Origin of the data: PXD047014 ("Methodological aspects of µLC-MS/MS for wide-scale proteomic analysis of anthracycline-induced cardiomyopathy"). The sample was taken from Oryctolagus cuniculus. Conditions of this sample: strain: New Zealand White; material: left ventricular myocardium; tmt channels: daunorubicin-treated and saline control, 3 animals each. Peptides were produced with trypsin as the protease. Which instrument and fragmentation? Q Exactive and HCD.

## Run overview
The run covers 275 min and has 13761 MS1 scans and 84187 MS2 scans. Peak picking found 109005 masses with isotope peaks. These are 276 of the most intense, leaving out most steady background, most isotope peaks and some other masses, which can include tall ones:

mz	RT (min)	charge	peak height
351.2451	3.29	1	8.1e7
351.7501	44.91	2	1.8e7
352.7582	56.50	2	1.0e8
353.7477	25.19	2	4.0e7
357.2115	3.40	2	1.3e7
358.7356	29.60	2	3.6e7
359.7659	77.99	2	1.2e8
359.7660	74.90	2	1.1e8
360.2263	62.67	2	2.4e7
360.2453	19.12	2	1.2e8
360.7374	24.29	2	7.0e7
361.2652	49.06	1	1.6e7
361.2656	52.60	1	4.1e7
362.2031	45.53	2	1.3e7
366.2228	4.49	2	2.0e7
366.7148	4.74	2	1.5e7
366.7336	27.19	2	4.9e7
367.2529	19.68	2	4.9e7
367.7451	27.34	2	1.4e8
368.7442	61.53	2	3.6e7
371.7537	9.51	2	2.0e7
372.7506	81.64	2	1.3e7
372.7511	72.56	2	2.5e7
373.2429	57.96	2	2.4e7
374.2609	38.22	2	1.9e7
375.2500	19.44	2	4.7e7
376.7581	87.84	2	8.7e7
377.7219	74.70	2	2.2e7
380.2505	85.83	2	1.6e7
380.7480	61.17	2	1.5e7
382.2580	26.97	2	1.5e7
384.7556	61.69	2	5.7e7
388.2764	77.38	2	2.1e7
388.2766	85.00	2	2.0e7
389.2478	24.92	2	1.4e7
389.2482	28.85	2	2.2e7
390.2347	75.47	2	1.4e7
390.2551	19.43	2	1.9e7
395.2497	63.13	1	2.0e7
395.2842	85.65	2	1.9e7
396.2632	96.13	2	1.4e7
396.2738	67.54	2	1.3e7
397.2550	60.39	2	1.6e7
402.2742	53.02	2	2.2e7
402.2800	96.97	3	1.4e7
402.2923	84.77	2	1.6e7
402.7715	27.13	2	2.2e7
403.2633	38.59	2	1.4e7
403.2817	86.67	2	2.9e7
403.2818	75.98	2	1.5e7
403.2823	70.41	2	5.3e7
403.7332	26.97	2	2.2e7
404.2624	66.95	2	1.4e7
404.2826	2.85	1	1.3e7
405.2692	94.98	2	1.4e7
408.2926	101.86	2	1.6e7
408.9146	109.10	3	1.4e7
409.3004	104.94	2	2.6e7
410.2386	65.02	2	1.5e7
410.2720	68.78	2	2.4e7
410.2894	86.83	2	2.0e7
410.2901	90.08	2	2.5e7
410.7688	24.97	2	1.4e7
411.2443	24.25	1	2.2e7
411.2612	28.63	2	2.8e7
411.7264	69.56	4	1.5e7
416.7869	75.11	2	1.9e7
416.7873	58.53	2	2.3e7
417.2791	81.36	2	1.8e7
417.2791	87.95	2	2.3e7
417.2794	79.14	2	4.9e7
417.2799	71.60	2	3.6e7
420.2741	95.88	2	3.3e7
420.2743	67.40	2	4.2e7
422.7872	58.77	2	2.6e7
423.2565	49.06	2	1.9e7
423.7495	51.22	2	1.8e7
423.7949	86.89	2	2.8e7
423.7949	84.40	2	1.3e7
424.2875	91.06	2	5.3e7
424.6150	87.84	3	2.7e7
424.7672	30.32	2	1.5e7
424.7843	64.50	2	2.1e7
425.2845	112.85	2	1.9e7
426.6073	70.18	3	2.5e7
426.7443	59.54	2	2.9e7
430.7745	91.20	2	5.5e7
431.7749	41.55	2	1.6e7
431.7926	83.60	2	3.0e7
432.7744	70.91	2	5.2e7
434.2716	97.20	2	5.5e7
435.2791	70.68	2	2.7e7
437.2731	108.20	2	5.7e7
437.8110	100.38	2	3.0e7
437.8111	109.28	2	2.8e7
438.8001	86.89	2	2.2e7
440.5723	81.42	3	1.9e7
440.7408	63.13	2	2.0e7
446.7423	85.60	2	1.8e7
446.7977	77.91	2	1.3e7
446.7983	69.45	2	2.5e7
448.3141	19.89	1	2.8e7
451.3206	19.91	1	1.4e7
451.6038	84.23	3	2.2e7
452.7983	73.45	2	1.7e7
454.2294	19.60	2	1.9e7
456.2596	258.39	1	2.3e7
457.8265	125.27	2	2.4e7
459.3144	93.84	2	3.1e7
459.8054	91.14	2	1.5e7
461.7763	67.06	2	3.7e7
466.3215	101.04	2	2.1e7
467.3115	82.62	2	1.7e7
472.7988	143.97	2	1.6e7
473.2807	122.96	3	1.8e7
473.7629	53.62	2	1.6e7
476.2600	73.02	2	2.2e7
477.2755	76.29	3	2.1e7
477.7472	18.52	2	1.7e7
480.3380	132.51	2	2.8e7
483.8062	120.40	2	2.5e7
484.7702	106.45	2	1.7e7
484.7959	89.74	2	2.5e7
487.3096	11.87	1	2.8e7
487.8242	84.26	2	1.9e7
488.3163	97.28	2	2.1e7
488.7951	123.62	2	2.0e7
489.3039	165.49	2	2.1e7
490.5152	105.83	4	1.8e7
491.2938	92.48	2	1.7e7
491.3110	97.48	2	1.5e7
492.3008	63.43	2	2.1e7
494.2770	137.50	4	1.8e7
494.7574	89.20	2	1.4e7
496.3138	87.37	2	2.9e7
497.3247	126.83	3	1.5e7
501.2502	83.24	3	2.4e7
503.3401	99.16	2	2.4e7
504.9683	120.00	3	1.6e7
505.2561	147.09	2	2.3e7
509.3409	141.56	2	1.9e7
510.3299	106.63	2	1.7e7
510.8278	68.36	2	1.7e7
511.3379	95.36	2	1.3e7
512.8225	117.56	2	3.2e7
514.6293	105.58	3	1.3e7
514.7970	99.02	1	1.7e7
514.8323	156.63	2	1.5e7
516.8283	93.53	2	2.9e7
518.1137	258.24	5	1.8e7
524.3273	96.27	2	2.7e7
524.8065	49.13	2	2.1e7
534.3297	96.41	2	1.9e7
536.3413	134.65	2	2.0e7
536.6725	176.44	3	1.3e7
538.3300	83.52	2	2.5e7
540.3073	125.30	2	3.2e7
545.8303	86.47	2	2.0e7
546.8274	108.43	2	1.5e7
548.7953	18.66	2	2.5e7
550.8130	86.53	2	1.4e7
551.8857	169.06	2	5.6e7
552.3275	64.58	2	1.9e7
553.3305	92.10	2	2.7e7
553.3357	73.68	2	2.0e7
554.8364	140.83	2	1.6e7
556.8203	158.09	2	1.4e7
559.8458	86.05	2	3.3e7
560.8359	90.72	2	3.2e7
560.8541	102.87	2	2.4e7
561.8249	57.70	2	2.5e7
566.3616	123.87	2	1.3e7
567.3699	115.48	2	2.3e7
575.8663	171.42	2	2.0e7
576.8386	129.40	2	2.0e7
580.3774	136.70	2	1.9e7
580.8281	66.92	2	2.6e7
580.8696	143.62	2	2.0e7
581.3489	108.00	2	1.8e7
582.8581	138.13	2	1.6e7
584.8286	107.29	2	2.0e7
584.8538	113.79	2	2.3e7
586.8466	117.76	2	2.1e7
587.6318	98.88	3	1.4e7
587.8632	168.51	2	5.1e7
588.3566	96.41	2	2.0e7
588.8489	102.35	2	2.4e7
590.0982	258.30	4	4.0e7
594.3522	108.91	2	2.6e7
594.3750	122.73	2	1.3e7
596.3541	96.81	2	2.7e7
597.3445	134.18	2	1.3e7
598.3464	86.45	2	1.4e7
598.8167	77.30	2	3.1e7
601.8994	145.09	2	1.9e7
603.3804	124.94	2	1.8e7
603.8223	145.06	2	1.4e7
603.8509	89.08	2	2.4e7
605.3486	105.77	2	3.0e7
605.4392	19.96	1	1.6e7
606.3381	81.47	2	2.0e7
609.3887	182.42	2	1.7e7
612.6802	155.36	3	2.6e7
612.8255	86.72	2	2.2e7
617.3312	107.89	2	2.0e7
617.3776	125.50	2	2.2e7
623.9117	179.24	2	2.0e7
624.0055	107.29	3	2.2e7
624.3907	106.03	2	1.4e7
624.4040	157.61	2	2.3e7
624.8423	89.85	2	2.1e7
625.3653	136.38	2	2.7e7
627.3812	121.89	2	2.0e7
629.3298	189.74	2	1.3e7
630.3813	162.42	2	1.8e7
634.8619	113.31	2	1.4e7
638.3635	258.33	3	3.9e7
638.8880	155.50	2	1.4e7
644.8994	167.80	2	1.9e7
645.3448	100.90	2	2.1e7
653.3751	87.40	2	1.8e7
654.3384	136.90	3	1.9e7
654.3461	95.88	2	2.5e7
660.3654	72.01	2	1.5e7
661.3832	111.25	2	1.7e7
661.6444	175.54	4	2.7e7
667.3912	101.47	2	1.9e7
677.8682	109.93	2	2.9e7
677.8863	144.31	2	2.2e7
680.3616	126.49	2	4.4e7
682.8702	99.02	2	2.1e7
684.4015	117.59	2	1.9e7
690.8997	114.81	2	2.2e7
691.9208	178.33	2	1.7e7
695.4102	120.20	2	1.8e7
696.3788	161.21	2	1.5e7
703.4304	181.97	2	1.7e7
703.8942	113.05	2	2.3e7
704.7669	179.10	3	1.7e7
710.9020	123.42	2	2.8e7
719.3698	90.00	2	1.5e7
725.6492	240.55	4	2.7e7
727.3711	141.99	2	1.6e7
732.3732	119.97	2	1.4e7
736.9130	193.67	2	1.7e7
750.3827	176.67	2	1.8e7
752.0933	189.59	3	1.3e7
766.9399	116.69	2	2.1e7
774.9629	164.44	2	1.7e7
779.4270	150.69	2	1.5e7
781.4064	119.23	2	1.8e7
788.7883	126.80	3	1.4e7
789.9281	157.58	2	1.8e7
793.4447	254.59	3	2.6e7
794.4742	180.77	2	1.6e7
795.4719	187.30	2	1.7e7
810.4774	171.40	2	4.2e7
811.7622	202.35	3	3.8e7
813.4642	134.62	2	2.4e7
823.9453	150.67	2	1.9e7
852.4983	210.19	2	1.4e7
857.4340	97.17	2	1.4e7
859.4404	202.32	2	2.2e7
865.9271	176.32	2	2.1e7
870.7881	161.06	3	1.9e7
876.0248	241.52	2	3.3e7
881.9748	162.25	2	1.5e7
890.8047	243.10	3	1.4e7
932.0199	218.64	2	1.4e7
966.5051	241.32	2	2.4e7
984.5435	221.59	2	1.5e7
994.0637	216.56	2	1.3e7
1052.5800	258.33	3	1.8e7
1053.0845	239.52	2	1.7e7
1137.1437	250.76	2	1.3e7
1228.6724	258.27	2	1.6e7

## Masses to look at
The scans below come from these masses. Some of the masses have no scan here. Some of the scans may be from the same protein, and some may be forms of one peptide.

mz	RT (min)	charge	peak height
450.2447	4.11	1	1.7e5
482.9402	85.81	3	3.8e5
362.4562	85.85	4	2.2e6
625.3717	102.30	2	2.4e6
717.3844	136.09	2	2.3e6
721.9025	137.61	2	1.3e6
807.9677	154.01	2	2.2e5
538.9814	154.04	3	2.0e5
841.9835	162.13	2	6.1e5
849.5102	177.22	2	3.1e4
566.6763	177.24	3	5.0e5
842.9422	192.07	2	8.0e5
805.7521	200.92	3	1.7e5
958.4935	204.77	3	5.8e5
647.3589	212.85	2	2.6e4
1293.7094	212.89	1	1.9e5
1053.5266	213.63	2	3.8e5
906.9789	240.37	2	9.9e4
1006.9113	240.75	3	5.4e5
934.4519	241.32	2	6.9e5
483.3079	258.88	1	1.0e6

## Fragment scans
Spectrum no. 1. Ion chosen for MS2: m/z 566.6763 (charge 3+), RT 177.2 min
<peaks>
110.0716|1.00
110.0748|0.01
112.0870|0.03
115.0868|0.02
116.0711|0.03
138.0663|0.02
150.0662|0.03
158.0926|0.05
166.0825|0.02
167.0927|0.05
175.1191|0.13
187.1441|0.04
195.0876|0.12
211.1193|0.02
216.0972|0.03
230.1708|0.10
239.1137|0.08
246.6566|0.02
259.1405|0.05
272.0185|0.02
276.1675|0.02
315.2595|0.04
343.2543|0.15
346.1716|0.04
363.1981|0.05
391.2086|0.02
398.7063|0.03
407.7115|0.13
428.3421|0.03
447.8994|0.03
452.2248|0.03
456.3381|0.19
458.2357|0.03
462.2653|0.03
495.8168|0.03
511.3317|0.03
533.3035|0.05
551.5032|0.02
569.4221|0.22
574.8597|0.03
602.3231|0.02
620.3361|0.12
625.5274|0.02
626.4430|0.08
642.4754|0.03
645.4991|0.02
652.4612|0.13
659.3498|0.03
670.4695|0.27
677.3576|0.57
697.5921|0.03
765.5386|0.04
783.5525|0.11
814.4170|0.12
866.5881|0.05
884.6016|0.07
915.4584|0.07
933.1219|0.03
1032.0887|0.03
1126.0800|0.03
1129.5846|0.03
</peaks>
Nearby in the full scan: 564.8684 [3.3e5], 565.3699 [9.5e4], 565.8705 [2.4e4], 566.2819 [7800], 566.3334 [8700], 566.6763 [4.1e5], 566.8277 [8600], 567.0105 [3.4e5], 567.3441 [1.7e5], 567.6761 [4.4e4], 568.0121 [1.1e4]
Peptide matches:
1. (tmt)-LILTLTHGSAVSTR (very high)
Fragment ions: 110.0716: imm. H, 112.0870: imm. R-NH3, 158.0926: y1-NH3, 167.0927: int HG-CO, 175.1191: y1, 195.0876: int HG, 211.1193: int TH-CO, 216.0972: int GSA, 230.1708: intact tag, 239.1137: int TH, 259.1405: y2-NH3, 276.1675: y2, 315.2595: a1, 343.2543: b1, 346.1716: y3-NH3, 363.1981: y3, 398.7063: y8-H2O²⁺, 407.7115: y8²⁺, 428.3421: a2, 456.3381: b2, 458.2357: y9²⁺, 462.2653: y4, 511.3317: b7²⁺, 533.3035: y5, 569.4221: b3, 602.3231: y6-H2O, 620.3361: y6, 642.4754: a4, 652.4612: b4-H2O, 659.3498: y7-H2O, 670.4695: b4, 677.3576: y7, 765.5386: b5-H2O, 783.5525: b5, 814.4170: y8, 866.5881: b6-H2O, 884.6016: b6, 915.4584: y9

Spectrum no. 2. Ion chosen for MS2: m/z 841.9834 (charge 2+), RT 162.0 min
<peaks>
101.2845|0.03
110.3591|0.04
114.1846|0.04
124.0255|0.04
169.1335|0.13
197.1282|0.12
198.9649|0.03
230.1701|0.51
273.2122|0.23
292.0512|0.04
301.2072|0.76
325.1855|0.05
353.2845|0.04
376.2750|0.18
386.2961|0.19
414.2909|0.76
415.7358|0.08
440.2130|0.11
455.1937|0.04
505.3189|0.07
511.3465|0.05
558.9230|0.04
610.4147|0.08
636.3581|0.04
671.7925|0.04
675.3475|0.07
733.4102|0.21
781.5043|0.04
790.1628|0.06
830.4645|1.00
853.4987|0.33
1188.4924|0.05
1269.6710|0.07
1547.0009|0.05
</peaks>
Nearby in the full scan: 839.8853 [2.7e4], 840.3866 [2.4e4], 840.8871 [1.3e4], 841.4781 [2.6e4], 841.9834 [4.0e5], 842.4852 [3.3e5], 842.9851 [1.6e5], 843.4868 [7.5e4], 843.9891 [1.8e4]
Peptide matches:
1. (tmt)-ALPVQDPPMEK(tmt) (very high)
Fragment ions: 169.1335: int PV-CO, 197.1282: int PV, 230.1701: intact tag, 273.2122: a1, 301.2072: b1, 325.1855: int PVQ, 376.2750: y1, 386.2961: a2, 414.2909: b2, 415.7358: y5²⁺, 440.2130: int PVQD, 455.1937: int PPME, 505.3189: y2, 511.3465: b3, 610.4147: b4, 636.3581: y3, 733.4102: y4, 830.4645: y5, 853.4987: b6, 1269.6710: y9

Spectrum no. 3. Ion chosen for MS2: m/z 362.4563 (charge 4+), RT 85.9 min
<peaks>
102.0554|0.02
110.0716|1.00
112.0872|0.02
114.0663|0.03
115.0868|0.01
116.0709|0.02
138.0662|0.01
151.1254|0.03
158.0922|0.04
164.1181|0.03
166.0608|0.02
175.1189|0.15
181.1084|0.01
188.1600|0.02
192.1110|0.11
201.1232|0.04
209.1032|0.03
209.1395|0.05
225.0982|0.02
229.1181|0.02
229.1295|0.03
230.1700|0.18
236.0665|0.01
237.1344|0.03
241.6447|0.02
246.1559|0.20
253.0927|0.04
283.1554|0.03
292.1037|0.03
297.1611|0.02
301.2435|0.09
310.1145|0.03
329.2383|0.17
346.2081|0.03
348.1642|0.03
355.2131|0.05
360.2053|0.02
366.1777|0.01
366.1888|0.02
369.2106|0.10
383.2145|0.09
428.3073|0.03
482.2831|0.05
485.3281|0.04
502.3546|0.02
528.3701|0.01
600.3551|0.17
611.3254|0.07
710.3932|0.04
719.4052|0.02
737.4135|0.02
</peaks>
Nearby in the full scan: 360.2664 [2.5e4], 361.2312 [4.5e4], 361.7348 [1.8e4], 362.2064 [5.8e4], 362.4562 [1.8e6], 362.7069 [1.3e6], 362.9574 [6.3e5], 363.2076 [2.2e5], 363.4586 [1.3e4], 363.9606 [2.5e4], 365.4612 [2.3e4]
Peptide matches:
1. (tmt)-VVGDHVEVHAR (very high)
Fragment ions: 102.0554: imm. E, 110.0716: imm. H, 112.0872: imm. R-NH3, 158.0922: y1-NH3, 175.1189: y1, 181.1084: int HA-CO, 192.1110: y3²⁺, 201.1232: int VE-CO, 209.1032: int HA, 209.1395: int HV-CO, 225.0982: int DH-CO, 229.1181: int VE, 229.1295: y2-NH3, 230.1700: intact tag, 237.1344: int HV, 241.6447: y4²⁺, 246.1559: y2, 253.0927: int DH, 283.1554: y7³⁺, 297.1611: y5-H2O²⁺, 301.2435: a1, 310.1145: int GDH, 329.2383: b1, 348.1642: int HVE-H2O, 360.2053: b5-H2O²⁺, 366.1777: int HVE, 366.1888: y3-NH3, 369.2106: b5²⁺, 383.2145: y3, 428.3073: b2, 482.2831: y4, 485.3281: b3, 600.3551: b4, 611.3254: y5, 710.3932: y6, 719.4052: b5-H2O, 737.4135: b5

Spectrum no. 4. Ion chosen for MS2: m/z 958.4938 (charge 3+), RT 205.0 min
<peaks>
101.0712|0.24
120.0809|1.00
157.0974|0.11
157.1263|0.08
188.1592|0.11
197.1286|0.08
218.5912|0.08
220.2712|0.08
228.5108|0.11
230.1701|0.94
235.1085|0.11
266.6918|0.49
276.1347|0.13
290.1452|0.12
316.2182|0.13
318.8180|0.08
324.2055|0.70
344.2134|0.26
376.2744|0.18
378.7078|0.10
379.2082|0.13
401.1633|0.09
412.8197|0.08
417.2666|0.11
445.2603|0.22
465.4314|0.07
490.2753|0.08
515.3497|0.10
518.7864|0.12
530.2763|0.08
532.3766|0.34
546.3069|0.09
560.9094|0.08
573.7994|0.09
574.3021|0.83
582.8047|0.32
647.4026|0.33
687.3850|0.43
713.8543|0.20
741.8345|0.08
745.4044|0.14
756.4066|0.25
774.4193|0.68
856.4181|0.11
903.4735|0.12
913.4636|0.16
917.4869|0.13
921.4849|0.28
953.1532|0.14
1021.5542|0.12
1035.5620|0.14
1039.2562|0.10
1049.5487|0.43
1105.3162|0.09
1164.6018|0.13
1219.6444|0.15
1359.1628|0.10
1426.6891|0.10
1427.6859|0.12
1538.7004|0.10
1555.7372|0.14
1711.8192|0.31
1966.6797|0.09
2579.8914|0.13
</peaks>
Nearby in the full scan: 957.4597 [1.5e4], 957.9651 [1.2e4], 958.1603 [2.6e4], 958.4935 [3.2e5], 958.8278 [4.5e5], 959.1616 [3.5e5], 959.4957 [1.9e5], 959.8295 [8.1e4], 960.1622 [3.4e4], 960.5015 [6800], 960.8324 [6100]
Peptide matches:
1. (tmt)-NTEISFQIGVEFDETTADDRK(tmt) (very high)
Fragment ions: 101.0712: imm. Q, 120.0809: imm. F, 157.0974: int GV, 230.1701: intact tag, 235.1085: int SF, 266.6918: y2²⁺, 276.1347: int FQ, 316.2182: a1, 324.2055: y3²⁺, 344.2134: b1, 376.2744: y1, 417.2666: a2, 445.2603: b2, 515.3497: y2-NH3, 532.3766: y2, 546.3069: a3, 573.7994: y8-H2O²⁺, 574.3021: b3, 582.8047: y8²⁺, 647.4026: y3, 687.3850: b4, 713.8543: y10²⁺, 745.4044: y4-NH3, 756.4066: b5-H2O, 774.4193: b5, 856.4181: y13²⁺, 903.4735: b6-H2O, 917.4869: y6-NH3, 921.4849: b6, 1021.5542: a7, 1035.5620: y7, 1049.5487: b7, 1164.6018: y8, 1219.6444: b9, 1426.6891: y10, 1427.6859: y10 isotope, 1538.7004: y11-NH3, 1555.7372: y11, 1711.8192: y13

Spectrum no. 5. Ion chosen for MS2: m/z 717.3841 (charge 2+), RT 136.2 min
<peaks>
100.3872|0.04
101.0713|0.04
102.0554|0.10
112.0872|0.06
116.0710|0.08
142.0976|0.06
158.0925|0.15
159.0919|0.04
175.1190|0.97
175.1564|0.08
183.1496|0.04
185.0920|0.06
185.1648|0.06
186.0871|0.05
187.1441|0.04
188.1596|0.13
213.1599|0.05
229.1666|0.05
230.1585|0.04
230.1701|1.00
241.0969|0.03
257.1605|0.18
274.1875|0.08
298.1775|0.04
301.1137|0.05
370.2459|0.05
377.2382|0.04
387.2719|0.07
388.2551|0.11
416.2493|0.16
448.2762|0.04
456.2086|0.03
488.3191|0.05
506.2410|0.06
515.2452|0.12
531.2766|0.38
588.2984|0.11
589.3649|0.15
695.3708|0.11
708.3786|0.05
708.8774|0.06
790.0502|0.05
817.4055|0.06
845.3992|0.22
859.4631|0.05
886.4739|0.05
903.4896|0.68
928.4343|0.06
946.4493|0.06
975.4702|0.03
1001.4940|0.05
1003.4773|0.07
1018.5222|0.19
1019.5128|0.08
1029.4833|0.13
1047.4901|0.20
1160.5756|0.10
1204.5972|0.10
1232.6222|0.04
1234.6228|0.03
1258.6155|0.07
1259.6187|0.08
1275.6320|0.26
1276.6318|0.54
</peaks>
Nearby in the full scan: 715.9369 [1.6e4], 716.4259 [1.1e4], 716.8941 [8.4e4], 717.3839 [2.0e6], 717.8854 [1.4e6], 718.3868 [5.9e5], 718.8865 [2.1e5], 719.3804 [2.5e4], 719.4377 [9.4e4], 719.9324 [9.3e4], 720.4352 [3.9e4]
Peptide matches:
1. (tmt)-WDGQETTLVR (very high)
Fragment ions: 101.0713: imm. Q, 102.0554: imm. E, 112.0872: imm. R-NH3, 158.0925: y1-NH3, 159.0919: imm. W, 175.1190: y1, 185.1648: int LV-CO, 186.0871: int GQ, 213.1599: int LV, 230.1701: intact tag, 257.1605: y2-NH3, 274.1875: y2, 301.1137: int DGQ, 370.2459: y3-NH3, 387.2719: y3, 388.2551: a1, 416.2493: b1, 488.3191: y4, 531.2766: b2, 588.2984: b3, 589.3649: y5, 708.3786: precursor-H2O²⁺, 708.8774: precursor-H2O²⁺ isotope, 817.4055: a5, 845.3992: b5, 903.4896: y8, 928.4343: b6-H2O, 946.4493: b6, 1001.4940: y9-NH3, 1018.5222: y9, 1029.4833: b7-H2O, 1047.4901: b7, 1160.5756: b8

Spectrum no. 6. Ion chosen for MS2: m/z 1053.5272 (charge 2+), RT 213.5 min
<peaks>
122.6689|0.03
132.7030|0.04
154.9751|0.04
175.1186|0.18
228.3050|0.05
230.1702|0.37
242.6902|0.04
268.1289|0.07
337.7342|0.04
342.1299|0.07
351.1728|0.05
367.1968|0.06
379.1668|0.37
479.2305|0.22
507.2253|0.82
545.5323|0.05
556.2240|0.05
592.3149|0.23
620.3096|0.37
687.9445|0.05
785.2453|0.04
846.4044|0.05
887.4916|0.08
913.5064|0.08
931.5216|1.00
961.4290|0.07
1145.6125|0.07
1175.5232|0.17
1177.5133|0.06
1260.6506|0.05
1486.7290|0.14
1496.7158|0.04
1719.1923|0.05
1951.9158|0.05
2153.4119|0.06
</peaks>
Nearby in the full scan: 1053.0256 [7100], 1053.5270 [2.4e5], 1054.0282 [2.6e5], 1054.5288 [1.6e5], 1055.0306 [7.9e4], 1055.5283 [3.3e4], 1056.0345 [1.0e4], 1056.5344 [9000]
Peptide matches:
1. (tmt)-C(mmts)QLPEDVDPTSVTSALR (high)
Fragment ions: 175.1186: y1, 230.1702: intact tag, 342.1299: int PED, 351.1728: a1, 379.1668: b1, 479.2305: a2, 507.2253: b2, 556.2240: int PEDVD, 592.3149: a3, 620.3096: b3, 846.4044: b5, 913.5064: y9-H2O, 931.5216: y9, 961.4290: b6, 1145.6125: y11, 1175.5232: b8, 1260.6506: y12, 1486.7290: y14

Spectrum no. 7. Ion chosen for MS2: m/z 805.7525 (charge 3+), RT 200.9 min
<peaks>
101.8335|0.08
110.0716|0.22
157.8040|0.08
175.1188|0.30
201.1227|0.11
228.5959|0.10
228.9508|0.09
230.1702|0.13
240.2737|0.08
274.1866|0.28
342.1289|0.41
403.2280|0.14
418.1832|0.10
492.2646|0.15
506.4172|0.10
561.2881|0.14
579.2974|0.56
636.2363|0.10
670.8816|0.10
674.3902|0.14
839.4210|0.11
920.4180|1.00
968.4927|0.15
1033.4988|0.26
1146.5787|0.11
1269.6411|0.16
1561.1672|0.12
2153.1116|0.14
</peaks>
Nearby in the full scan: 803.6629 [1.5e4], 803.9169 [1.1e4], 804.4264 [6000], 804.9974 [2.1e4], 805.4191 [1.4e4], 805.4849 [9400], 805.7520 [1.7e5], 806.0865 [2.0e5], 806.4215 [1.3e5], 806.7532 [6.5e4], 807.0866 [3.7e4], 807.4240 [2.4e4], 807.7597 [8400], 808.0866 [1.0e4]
Peptide matches:
1. (tmt)-DFSPEDIIVTTSNNHIEVR (very high)
Fragment ions: 110.0716: imm. H, 175.1188: y1, 201.1227: int VT, 230.1702: intact tag, 274.1866: y2, 342.1289: int PED, 403.2280: y3, 492.2646: b2, 561.2881: b3-H2O, 579.2974: b3, 920.4180: b6, 968.4927: y8, 1033.4988: b7, 1146.5787: b8, 1269.6411: y11

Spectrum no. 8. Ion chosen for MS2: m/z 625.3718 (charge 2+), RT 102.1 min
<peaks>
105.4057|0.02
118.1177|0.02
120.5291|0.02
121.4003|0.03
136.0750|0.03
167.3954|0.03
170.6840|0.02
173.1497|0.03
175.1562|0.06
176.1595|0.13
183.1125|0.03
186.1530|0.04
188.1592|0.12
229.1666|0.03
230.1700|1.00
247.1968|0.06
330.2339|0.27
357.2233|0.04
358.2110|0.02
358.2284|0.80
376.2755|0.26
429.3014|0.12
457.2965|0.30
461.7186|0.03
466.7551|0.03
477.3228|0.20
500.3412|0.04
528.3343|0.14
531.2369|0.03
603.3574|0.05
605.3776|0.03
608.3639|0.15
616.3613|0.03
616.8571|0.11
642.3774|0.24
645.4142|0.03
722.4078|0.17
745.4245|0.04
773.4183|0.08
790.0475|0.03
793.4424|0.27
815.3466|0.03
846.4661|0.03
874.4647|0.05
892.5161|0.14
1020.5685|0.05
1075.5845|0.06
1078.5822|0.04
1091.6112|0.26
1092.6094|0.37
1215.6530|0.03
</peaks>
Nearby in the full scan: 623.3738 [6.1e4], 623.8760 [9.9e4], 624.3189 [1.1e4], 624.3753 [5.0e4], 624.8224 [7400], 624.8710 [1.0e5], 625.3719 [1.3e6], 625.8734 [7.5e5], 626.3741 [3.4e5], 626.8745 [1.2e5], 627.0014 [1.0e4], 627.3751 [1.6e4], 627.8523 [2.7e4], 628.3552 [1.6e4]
Peptide matches:
1. (tmt)-QVANMTK(tmt) (very high)
Fragment ions: 230.1700: intact tag, 330.2339: a1, 358.2284: b1, 376.2755: y1, 429.3014: a2, 457.2965: b2, 477.3228: y2, 500.3412: a3, 528.3343: b3, 608.3639: y3, 616.3613: precursor-H2O²⁺, 616.8571: precursor-NH3²⁺, 642.3774: b4, 722.4078: y4, 745.4245: a5, 773.4183: b5, 793.4424: y5, 846.4661: a6, 874.4647: b6, 892.5161: y6

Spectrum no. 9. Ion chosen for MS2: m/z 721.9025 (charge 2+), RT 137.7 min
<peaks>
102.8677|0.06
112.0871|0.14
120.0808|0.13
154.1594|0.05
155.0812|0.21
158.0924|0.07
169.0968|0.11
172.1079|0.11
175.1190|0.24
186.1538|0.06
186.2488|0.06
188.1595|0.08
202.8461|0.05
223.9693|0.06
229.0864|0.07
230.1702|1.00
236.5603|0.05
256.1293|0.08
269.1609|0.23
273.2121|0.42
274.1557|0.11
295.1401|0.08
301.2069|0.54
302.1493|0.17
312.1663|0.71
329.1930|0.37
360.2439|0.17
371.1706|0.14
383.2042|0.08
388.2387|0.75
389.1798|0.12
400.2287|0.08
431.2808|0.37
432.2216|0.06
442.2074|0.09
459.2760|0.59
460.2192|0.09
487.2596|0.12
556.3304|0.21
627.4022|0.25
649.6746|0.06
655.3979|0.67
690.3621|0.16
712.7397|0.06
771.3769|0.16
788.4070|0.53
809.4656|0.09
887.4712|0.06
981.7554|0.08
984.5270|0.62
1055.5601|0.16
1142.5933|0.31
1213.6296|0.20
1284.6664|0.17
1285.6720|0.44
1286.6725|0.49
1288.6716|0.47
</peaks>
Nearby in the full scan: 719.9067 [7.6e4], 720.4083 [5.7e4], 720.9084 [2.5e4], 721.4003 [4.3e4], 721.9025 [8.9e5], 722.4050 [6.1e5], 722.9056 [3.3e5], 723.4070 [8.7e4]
Peptide matches:
1. (tmt)-ASAPVPGFSAPGR (very high)
Fragment ions: 112.0871: imm. R-NH3, 120.0808: imm. F, 155.0812: int PG, 158.0924: y1-NH3, 169.0968: int AP, 175.1190: y1, 230.1702: intact tag, 256.1293: int SAP, 273.2121: a1, 301.2069: b1, 302.1493: int PGF, 312.1663: y3-NH3, 329.1930: y3, 360.2439: a2, 383.2042: y4-NH3, 388.2387: b2, 389.1798: int PGFS, 400.2287: y4, 431.2808: a3, 459.2760: b3, 460.2192: int PGFSA, 487.2596: y5, 556.3304: b4, 627.4022: a5, 655.3979: b5, 771.3769: y8-NH3, 788.4070: y8, 809.4656: b7, 887.4712: y9, 984.5270: y10, 1055.5601: y11, 1142.5933: y12

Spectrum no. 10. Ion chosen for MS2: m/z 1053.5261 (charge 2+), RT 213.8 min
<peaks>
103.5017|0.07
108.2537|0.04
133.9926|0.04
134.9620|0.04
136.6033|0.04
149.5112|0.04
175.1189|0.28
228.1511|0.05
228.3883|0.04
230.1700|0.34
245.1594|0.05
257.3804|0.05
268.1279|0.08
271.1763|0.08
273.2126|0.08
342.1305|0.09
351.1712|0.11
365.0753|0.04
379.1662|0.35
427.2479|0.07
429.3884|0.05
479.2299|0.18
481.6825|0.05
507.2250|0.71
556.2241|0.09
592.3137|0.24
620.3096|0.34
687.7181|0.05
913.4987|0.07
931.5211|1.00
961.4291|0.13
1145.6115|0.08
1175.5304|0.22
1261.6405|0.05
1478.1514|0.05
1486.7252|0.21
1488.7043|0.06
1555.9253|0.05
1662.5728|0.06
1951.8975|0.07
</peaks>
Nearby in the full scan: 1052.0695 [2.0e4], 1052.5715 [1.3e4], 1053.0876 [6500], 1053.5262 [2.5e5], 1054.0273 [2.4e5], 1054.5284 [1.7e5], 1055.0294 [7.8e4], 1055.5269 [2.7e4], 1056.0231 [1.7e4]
Same precursor as scan 6 and at about the same time. Recurring here: that scan's b2, b3, b6, b8, y1, y9, y11 and y14.
Peptide matches:
1. (tmt)-C(mmts)QLPEDVDPTSVTSALR (high)
Fragment ions: 175.1189: y1, 230.1700: intact tag, 271.1763: y2-NH3, 342.1305: int PED, 351.1712: a1, 379.1662: b1, 479.2299: a2, 507.2250: b2, 556.2241: int PEDVD, 592.3137: a3, 620.3096: b3, 913.4987: y9-H2O, 931.5211: y9, 961.4291: b6, 1145.6115: y11, 1175.5304: b8, 1486.7252: y14

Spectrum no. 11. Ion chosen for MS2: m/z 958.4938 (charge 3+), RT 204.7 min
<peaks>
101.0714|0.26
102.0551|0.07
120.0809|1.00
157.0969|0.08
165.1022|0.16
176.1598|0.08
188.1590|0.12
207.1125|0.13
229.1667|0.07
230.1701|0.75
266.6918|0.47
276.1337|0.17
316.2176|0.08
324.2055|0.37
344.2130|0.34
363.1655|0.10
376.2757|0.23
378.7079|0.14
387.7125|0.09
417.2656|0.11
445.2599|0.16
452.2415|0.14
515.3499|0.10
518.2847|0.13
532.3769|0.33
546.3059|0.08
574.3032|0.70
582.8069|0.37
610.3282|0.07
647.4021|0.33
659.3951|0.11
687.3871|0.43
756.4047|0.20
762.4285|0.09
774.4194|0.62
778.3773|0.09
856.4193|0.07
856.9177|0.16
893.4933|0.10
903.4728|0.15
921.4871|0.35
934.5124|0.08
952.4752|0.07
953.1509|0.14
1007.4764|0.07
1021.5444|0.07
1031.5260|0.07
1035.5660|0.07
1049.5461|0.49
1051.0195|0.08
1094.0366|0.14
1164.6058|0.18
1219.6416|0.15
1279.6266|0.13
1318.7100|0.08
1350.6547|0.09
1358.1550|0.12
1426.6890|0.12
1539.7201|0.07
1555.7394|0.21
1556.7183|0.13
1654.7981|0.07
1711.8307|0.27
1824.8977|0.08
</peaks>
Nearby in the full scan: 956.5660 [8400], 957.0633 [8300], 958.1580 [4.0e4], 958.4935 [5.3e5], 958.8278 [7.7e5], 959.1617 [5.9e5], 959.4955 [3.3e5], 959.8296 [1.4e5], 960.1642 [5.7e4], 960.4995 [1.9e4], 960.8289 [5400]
The same precursor as scan 4 and at about the same time. Shared peaks include that scan's y3²⁺, y7, y8, y8²⁺, y10, y11, y13 and y13²⁺.
Peptide matches:
1. (tmt)-NTEISFQIGVEFDETTADDRK(tmt) (very high)
Fragment ions: 101.0714: imm. Q, 102.0551: imm. E, 120.0809: imm. F, 157.0969: int GV, 230.1701: intact tag, 266.6918: y2²⁺, 276.1337: int FQ, 316.2176: a1, 324.2055: y3²⁺, 344.2130: b1, 363.1655: int SFQ, 376.2757: y1, 417.2656: a2, 445.2599: b2, 515.3499: y2-NH3, 518.2847: y7²⁺, 532.3769: y2, 546.3059: a3, 574.3032: b3, 582.8069: y8²⁺, 647.4021: y3, 659.3951: a4, 687.3871: b4, 756.4047: b5-H2O, 762.4285: y4, 774.4194: b5, 778.3773: y11²⁺, 856.4193: y13²⁺, 893.4933: a6, 903.4728: b6-H2O, 921.4871: b6, 934.5124: y6, 1021.5444: a7, 1031.5260: b7-H2O, 1035.5660: y7, 1049.5461: b7, 1094.0366: y17²⁺, 1164.6058: y8, 1219.6416: b9, 1279.6266: y9, 1318.7100: b10, 1426.6890: y10, 1555.7394: y11, 1654.7981: y12, 1711.8307: y13

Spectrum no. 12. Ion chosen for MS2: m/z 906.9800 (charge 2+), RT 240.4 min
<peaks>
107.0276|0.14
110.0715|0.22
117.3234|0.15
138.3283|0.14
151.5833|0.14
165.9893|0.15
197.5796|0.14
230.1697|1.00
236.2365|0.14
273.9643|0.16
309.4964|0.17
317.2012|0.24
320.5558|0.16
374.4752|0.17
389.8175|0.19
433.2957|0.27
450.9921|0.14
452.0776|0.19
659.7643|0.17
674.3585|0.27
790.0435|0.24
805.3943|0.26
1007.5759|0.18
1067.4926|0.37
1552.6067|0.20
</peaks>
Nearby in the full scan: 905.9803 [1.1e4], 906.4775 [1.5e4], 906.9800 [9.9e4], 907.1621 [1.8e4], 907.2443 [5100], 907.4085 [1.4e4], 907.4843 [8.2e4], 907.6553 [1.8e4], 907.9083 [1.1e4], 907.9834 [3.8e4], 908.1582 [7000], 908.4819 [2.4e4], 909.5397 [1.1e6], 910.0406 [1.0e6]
Peptide matches:
1. (tmt)-SLEDMFDALEGK(tmt) (high)
Fragment ions: 230.1697: intact tag, 317.2012: b1, 433.2957: y2, 674.3585: b4, 805.3943: b5, 1067.4926: b7

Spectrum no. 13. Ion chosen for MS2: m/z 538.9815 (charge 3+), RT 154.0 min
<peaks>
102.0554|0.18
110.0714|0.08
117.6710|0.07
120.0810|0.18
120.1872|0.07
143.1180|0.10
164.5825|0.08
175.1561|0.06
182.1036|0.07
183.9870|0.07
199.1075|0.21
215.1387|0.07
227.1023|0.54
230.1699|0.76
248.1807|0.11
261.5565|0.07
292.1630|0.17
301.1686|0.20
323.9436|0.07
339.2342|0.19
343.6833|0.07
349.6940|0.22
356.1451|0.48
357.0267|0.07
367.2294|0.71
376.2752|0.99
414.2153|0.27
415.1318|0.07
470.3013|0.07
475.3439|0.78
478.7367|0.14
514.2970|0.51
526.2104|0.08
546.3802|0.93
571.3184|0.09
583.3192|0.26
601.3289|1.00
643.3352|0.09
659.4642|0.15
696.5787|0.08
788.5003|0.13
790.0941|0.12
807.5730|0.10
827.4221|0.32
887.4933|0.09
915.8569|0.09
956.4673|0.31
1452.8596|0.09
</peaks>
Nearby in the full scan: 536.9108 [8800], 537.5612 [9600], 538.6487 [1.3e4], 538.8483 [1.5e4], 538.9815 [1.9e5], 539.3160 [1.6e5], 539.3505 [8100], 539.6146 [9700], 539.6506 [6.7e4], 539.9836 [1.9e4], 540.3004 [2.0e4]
Peptide matches:
1. (tmt)-HFSPEEIAVK(tmt) (very high)
Fragment ions: 102.0554: imm. E, 110.0714: imm. H, 120.0810: imm. F, 199.1075: int PE-CO, 227.1023: int PE, 230.1699: intact tag, 292.1630: b3-H2O²⁺, 301.1686: b3²⁺, 339.2342: a1, 349.6940: b4²⁺, 356.1451: int PEE, 367.2294: b1, 376.2752: y1, 414.2153: b5²⁺, 475.3439: y2, 478.7367: b6²⁺, 514.2970: b2, 546.3802: y3, 583.3192: b3-H2O, 601.3289: b3, 659.4642: y4, 788.5003: y5, 827.4221: b5, 956.4673: b6

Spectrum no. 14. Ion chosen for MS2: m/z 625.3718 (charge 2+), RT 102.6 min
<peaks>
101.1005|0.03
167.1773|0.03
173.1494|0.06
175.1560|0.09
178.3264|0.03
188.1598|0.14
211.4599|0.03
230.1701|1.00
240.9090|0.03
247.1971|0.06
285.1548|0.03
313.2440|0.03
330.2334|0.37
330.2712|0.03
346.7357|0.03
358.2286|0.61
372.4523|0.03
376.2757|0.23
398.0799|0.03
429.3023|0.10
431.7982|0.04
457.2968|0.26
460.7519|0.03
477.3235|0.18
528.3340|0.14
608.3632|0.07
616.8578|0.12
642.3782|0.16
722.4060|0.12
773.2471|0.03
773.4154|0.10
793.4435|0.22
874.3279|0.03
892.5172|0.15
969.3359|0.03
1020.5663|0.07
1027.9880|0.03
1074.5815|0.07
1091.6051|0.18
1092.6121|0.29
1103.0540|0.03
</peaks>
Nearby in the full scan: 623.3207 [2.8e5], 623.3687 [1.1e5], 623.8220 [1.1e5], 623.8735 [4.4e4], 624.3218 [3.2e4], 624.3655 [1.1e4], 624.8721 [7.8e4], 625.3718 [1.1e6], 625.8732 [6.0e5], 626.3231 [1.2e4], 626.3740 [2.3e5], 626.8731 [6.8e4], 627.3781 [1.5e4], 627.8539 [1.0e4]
Same precursor as scan 8 and at about the same time. Recurring here: that scan's b4, b5, y1, y2, y3, y4, y5 and y6.
Peptide matches:
1. (tmt)-QVANMTK(tmt) (very high)
Fragment ions: 230.1701: intact tag, 285.1548: int VAN, 330.2334: a1, 358.2286: b1, 376.2757: y1, 429.3023: a2, 457.2968: b2, 477.3235: y2, 528.3340: b3, 608.3632: y3, 616.8578: precursor-NH3²⁺, 642.3782: b4, 722.4060: y4, 773.4154: b5, 793.4435: y5, 892.5172: y6

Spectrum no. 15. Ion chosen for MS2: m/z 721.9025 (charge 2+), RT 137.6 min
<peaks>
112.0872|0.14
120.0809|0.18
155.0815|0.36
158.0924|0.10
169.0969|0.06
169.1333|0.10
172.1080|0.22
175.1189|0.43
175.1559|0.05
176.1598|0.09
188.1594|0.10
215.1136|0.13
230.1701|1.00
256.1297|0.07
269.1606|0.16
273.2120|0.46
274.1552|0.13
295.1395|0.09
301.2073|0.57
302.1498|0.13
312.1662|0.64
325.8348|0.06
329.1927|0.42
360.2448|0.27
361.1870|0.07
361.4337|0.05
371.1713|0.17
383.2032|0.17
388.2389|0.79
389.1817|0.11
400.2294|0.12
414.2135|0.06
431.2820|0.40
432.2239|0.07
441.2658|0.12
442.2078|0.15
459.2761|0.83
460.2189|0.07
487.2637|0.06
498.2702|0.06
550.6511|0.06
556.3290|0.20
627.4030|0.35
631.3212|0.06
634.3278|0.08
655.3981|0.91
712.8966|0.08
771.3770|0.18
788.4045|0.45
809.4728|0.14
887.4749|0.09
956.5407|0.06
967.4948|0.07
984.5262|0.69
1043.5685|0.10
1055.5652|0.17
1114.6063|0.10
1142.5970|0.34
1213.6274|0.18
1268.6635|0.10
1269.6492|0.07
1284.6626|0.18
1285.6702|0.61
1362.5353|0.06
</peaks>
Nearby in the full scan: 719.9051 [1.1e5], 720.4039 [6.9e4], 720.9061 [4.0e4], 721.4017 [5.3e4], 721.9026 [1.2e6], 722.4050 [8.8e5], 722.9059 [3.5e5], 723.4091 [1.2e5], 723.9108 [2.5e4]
Same precursor as scan 9 and at about the same time. The peaks in common include that scan's y3, y4, y5, y8, y9, y10, y11 and y12.
Peptide matches:
1. (tmt)-ASAPVPGFSAPGR (very high)
Fragment ions: 112.0872: imm. R-NH3, 120.0809: imm. F, 155.0815: int PG, 158.0924: y1-NH3, 169.0969: int AP, 175.1189: y1, 215.1136: y2-NH3, 230.1701: intact tag, 256.1297: int SAP, 273.2120: a1, 301.2073: b1, 302.1498: int PGF, 312.1662: y3-NH3, 329.1927: y3, 360.2448: a2, 383.2032: y4-NH3, 388.2389: b2, 389.1817: int PGFS, 400.2294: y4, 431.2820: a3, 441.2658: b3-H2O, 459.2761: b3, 460.2189: int PGFSA, 487.2637: y5, 498.2702: int PVPGF, 556.3290: b4, 627.4030: a5, 634.3278: y6, 655.3981: b5, 712.8966: precursor-H2O²⁺, 771.3770: y8-NH3, 788.4045: y8, 809.4728: b7, 887.4749: y9, 956.5407: b8, 967.4948: y10-NH3, 984.5262: y10, 1043.5685: b9, 1055.5652: y11, 1114.6063: b10, 1142.5970: y12

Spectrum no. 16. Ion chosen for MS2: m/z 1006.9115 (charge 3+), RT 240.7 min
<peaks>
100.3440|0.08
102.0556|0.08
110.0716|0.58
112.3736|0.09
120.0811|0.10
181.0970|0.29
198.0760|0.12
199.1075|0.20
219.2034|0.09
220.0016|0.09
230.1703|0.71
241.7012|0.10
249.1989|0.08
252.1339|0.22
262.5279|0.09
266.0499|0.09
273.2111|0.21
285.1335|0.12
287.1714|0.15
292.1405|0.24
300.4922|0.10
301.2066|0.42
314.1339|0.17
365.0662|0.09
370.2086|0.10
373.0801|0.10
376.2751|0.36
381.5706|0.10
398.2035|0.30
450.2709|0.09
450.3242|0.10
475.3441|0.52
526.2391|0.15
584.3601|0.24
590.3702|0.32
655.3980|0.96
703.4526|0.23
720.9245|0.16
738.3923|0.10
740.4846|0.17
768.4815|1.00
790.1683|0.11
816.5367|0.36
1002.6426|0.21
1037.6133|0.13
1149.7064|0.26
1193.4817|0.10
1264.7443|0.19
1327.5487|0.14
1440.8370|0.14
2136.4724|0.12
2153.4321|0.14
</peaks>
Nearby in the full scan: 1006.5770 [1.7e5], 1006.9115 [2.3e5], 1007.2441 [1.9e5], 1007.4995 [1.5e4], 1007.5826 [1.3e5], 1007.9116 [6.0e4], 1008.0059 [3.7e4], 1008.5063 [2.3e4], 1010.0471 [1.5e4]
Peptide matches:
1. (tmt)-APSVALPTAQVPTDPGHFSVLLDVK(tmt) at M+1 (very high)
Fragment ions: 110.0716: imm. H, 120.0811: imm. F, 181.0970: int PT-H2O, 199.1075: int PT, 230.1703: intact tag, 273.2111: a1, 285.1335: int HF, 292.1405: int PGH, 301.2066: b1, 314.1339: int PTD, 376.2751: y1, 398.2035: int PTAQ, 475.3441: y2, 526.2391: int PGHFS, 584.3601: b4, 590.3702: y3, 655.3980: b5, 703.4526: y4, 720.9245: y11²⁺, 740.4846: a6, 768.4815: b6, 816.5367: y5, 1002.6426: y7, 1037.6133: b9, 1149.7064: y8, 1264.7443: b11, 1440.8370: y11

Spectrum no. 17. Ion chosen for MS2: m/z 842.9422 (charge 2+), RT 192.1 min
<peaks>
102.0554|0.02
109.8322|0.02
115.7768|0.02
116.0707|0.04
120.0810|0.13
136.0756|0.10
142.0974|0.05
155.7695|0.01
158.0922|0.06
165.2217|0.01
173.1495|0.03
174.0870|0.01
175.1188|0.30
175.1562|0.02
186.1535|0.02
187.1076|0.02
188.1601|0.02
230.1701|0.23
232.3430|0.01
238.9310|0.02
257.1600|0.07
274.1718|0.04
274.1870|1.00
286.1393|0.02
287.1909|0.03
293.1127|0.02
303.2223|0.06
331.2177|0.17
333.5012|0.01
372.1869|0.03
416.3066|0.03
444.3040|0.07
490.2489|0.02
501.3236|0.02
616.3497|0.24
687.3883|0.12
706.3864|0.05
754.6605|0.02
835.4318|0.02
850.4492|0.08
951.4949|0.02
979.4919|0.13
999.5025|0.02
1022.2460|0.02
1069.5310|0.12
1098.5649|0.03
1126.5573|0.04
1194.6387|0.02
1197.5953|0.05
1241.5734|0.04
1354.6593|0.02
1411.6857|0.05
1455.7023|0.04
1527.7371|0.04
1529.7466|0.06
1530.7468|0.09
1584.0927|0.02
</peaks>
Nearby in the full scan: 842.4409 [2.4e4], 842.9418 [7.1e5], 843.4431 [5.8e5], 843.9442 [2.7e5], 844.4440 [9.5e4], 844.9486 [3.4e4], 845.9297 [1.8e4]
Peptide matches:
1. (tmt)-TLGDAYEFAVDVR (very high)
Fragment ions: 102.0554: imm. E, 120.0810: imm. F, 136.0756: imm. Y, 158.0922: y1-NH3, 175.1188: y1, 230.1701: intact tag, 257.1600: y2-NH3, 274.1870: y2, 286.1393: int LGD, 293.1127: int YE, 303.2223: a1, 331.2177: b1, 372.1869: y3-NH3, 416.3066: a2, 444.3040: b2, 501.3236: b3, 616.3497: b4, 687.3883: b5, 706.3864: y6, 835.4318: y7, 850.4492: b6, 951.4949: a7, 979.4919: b7, 1069.5310: y9, 1098.5649: a8, 1126.5573: b8, 1197.5953: b9, 1241.5734: y11, 1354.6593: y12, 1411.6857: b11

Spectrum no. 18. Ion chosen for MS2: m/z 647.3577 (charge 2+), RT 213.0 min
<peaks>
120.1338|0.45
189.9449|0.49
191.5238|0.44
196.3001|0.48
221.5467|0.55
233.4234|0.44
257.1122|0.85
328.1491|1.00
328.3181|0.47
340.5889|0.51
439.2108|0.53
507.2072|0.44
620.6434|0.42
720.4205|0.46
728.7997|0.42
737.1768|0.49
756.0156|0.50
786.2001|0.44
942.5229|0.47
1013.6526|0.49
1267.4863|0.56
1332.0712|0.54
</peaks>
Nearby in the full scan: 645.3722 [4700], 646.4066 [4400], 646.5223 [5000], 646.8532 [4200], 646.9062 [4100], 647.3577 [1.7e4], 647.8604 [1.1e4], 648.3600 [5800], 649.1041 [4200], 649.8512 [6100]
Peptide matches:
1. (ac)-VDAFVGTWK(tmt) (high)
Fragment ions: 257.1122: b2, 328.1491: b3, 720.4205: y4

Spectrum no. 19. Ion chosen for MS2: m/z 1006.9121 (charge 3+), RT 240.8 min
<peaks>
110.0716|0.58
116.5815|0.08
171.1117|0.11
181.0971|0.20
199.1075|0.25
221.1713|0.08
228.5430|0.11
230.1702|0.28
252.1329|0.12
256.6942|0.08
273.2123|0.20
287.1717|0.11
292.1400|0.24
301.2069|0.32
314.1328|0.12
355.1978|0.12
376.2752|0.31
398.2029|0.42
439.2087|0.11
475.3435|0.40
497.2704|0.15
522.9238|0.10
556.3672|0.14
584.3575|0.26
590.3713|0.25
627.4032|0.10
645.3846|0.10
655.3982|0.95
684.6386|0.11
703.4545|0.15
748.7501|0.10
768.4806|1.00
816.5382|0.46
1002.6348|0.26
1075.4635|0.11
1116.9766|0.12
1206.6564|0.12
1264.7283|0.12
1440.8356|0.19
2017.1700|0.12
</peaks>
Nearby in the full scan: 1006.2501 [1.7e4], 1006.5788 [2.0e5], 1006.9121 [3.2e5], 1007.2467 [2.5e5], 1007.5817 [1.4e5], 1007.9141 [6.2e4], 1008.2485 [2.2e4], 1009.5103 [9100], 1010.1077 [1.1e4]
Peptide matches:
1. (tmt)-APSVALPTAQVPTDPGHFSVLLDVK(tmt) at M+1 (very high)
Fragment ions: 110.0716: imm. H, 171.1117: int VA, 181.0971: int PT-H2O, 199.1075: int PT, 230.1702: intact tag, 273.2123: a1, 292.1400: int PGH, 301.2069: b1, 314.1328: int PTD, 355.1978: int PSVA, 376.2752: y1, 398.2029: int PTAQ, 439.2087: int PGHF, 475.3435: y2, 497.2704: int PTAQV, 556.3672: a4, 584.3575: b4, 590.3713: y3, 627.4032: a5, 655.3982: b5, 703.4545: y4, 768.4806: b6, 816.5382: y5, 1002.6348: y7, 1440.8356: y11

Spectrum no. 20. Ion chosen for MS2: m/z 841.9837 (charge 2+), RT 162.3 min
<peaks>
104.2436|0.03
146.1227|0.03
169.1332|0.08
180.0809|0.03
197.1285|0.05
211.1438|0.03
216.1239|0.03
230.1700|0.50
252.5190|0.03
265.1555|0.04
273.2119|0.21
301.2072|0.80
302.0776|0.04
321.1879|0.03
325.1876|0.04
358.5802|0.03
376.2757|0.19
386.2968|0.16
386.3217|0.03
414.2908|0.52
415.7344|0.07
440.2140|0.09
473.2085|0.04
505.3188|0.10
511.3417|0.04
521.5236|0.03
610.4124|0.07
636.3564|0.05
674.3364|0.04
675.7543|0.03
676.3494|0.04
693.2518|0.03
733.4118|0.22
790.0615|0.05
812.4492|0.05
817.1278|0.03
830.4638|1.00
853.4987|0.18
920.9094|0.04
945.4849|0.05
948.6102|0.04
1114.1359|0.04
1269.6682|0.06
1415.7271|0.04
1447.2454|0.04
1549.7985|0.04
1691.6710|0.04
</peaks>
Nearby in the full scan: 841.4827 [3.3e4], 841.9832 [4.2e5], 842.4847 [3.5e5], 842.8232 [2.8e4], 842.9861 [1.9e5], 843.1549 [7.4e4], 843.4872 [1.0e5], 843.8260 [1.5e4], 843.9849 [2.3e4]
Same precursor as scan 2 and at about the same time. The peaks in common include that scan's b6, y1, y2, y3, y4, y5, y5²⁺ and y9.
Peptide matches:
1. (tmt)-ALPVQDPPMEK(tmt) (very high)
Fragment ions: 169.1332: int PV-CO, 197.1285: int PV, 211.1438: int LP, 230.1700: intact tag, 273.2119: a1, 301.2072: b1, 325.1876: int PVQ, 376.2757: y1, 386.2968: a2, 414.2908: b2, 415.7344: y5²⁺, 440.2140: int PVQD, 505.3188: y2, 511.3417: b3, 610.4124: b4, 636.3564: y3, 733.4118: y4, 812.4492: y5-H2O, 830.4638: y5, 853.4987: b6, 945.4849: y6, 1269.6682: y9

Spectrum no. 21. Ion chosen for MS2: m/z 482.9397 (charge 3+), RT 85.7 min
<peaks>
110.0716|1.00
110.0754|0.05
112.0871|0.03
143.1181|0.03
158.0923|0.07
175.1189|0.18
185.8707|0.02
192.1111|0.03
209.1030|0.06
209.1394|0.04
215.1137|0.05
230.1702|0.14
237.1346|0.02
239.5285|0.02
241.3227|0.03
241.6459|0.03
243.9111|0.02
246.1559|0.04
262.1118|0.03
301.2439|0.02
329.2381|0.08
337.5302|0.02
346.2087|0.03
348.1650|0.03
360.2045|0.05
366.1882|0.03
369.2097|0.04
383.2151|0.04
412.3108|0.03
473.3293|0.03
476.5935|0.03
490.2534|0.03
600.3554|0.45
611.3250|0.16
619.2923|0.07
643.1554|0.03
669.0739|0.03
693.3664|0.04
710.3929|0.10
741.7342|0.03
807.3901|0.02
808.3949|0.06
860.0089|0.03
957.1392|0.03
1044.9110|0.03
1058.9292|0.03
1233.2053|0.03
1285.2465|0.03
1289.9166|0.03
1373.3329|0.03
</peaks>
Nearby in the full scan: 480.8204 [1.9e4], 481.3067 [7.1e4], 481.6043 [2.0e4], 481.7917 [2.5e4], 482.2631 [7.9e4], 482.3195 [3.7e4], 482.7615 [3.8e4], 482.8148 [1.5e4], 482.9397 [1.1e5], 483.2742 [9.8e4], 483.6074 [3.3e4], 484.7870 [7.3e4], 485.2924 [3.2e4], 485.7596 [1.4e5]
The same neutral mass as scan 3, at another charge and at about the same time. The peaks in common include that scan's b5²⁺, y1, y2, y3, y3²⁺, y4²⁺, y5 and y6.
Peptide matches:
1. (tmt)-VVGDHVEVHAR (very high)
Fragment ions: 110.0716: imm. H, 112.0871: imm. R-NH3, 158.0923: y1-NH3, 175.1189: y1, 192.1111: y3²⁺, 209.1030: int HA, 209.1394: int HV-CO, 230.1702: intact tag, 237.1346: int HV, 241.6459: y4²⁺, 246.1559: y2, 301.2439: a1, 329.2381: b1, 360.2045: b5-H2O²⁺, 366.1882: y3-NH3, 369.2097: b5²⁺, 383.2151: y3, 600.3554: b4, 611.3250: y5, 693.3664: y6-NH3, 710.3929: y6

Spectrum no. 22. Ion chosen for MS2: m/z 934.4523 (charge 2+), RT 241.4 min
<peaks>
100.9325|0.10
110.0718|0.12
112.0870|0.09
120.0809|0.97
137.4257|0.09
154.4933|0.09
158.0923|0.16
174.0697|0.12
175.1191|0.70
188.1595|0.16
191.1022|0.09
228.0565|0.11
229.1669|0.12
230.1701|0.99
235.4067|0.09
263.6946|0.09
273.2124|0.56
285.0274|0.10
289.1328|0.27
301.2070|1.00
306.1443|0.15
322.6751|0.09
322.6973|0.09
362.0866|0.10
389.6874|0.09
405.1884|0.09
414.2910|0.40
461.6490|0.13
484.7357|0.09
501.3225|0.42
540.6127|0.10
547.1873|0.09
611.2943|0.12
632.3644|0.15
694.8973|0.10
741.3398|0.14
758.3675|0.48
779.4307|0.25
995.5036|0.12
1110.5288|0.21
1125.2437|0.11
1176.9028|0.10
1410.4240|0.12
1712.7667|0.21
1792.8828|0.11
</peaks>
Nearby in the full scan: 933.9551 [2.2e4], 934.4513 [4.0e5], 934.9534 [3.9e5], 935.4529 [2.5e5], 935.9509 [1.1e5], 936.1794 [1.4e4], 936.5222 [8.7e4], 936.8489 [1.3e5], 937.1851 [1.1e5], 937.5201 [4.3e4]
Peptide matches:
1. (tmt)-ALSMFSEDFGTFMR (very high)
Fragment ions: 112.0870: imm. R-NH3, 120.0809: imm. F, 158.0923: y1-NH3, 175.1191: y1, 230.1701: intact tag, 273.2124: a1, 289.1328: y2-NH3, 301.2070: b1, 306.1443: int FGT, 414.2910: b2, 501.3225: b3, 611.2943: y5, 632.3644: b4, 741.3398: y6-NH3, 758.3675: y6, 779.4307: b5, 995.5036: b7, 1110.5288: b8

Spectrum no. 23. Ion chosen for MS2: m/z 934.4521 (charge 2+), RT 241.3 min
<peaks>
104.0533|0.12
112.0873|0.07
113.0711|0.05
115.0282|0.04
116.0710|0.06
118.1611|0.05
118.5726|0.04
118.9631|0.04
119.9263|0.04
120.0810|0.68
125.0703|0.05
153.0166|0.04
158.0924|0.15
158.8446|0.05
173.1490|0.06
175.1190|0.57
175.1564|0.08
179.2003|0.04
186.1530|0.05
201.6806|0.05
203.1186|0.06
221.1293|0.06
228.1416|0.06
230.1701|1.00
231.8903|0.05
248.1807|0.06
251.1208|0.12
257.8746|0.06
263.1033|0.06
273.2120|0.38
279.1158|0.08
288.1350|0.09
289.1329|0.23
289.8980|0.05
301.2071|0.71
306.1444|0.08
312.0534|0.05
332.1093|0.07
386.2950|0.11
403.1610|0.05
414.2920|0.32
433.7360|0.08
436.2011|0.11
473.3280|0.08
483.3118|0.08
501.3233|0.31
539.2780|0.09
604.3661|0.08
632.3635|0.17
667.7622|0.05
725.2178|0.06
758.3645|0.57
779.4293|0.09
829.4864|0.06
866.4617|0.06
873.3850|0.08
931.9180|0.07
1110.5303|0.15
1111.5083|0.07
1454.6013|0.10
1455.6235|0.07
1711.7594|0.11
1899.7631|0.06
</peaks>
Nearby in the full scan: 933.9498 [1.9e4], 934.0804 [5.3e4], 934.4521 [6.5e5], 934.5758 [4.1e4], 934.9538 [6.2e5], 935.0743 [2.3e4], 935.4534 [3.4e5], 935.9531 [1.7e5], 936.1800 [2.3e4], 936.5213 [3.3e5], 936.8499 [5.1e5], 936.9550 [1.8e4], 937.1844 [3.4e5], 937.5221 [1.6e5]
The same precursor as scan 22 and at about the same time. Recurring here: that scan's b1, b2, b3, b4, b5, b8, y1 and y6.
Peptide matches:
1. (tmt)-ALSMFSEDFGTFMR (very high)
Fragment ions: 104.0533: imm. M, 112.0873: imm. R-NH3, 120.0810: imm. F, 158.0924: y1-NH3, 175.1190: y1, 230.1701: intact tag, 251.1208: int MF-CO, 263.1033: int DF, 273.2120: a1, 279.1158: int MF, 288.1350: int FGT-H2O, 289.1329: y2-NH3, 301.2071: b1, 306.1444: int FGT, 332.1093: int SED, 386.2950: a2, 414.2920: b2, 436.2011: y3-NH3, 473.3280: a3, 483.3118: b3-H2O, 501.3233: b3, 604.3661: a4, 632.3635: b4, 758.3645: y6, 779.4293: b5, 866.4617: b6, 873.3850: y7, 1110.5303: b8, 1454.6013: y12

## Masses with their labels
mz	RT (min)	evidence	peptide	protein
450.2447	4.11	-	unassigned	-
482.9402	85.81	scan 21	(tmt)-VVGDHVEVHAR	HSPB6
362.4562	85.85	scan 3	(tmt)-VVGDHVEVHAR	HSPB6
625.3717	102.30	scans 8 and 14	(tmt)-QVANMTK(tmt)	FABP3
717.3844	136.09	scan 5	(tmt)-WDGQETTLVR	FABP3
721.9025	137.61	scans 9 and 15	(tmt)-ASAPVPGFSAPGR	HSPB6
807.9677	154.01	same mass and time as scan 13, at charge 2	(tmt)-HFSPEEIAVK(tmt)	HSPB6
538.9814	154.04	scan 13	(tmt)-HFSPEEIAVK(tmt)	HSPB6
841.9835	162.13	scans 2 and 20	(tmt)-ALPVQDPPMEK(tmt)	HSPB7
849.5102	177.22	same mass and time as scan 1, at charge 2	(tmt)-LILTLTHGSAVSTR	FABP3
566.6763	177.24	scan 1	(tmt)-LILTLTHGSAVSTR	FABP3
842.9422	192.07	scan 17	(tmt)-TLGDAYEFAVDVR	HSPB7
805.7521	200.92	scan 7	(tmt)-DFSPEDIIVTTSNNHIEVR	HSPB7
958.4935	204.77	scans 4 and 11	(tmt)-NTEISFQIGVEFDETTADDRK(tmt)	FABP3
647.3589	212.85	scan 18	(ac)-VDAFVGTWK(tmt)	FABP3
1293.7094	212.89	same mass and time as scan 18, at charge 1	(ac)-VDAFVGTWK(tmt)	FABP3
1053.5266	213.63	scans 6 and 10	(tmt)-C(mmts)QLPEDVDPTSVTSALR	HSPB7
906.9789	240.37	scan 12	(tmt)-SLEDMFDALEGK(tmt)	CPT2
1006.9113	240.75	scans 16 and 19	(tmt)-APSVALPTAQVPTDPGHFSVLLDVK(tmt) at M+1	HSPB6
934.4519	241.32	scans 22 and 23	(tmt)-ALSMFSEDFGTFMR	HSPB7
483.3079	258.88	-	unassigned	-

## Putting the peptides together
- Scans 1, 4, 5, 8, 11, 14 and 18: 5 peptides of Fatty acid binding protein 3 (FABP3, G1T7R1). These scans cover residues 2-10, 32-38, 60-80, 98-107 and 114-127 of its 133 residues.
- Scans 2, 6, 7, 10, 17, 20, 22 and 23: 5 peptides of Heat shock protein beta-7 (HSPB7, G1T039). These scans cover residues 33-57, 77-108 and 126-142 of its 170 residues.
- Scans 3, 9, 13, 15, 16, 19 and 21: 4 peptides of Heat shock protein family B (small) member 6 (HSPB6, G1U1F6). These scans cover residues 15-27 and 57-102 of its 192 residues.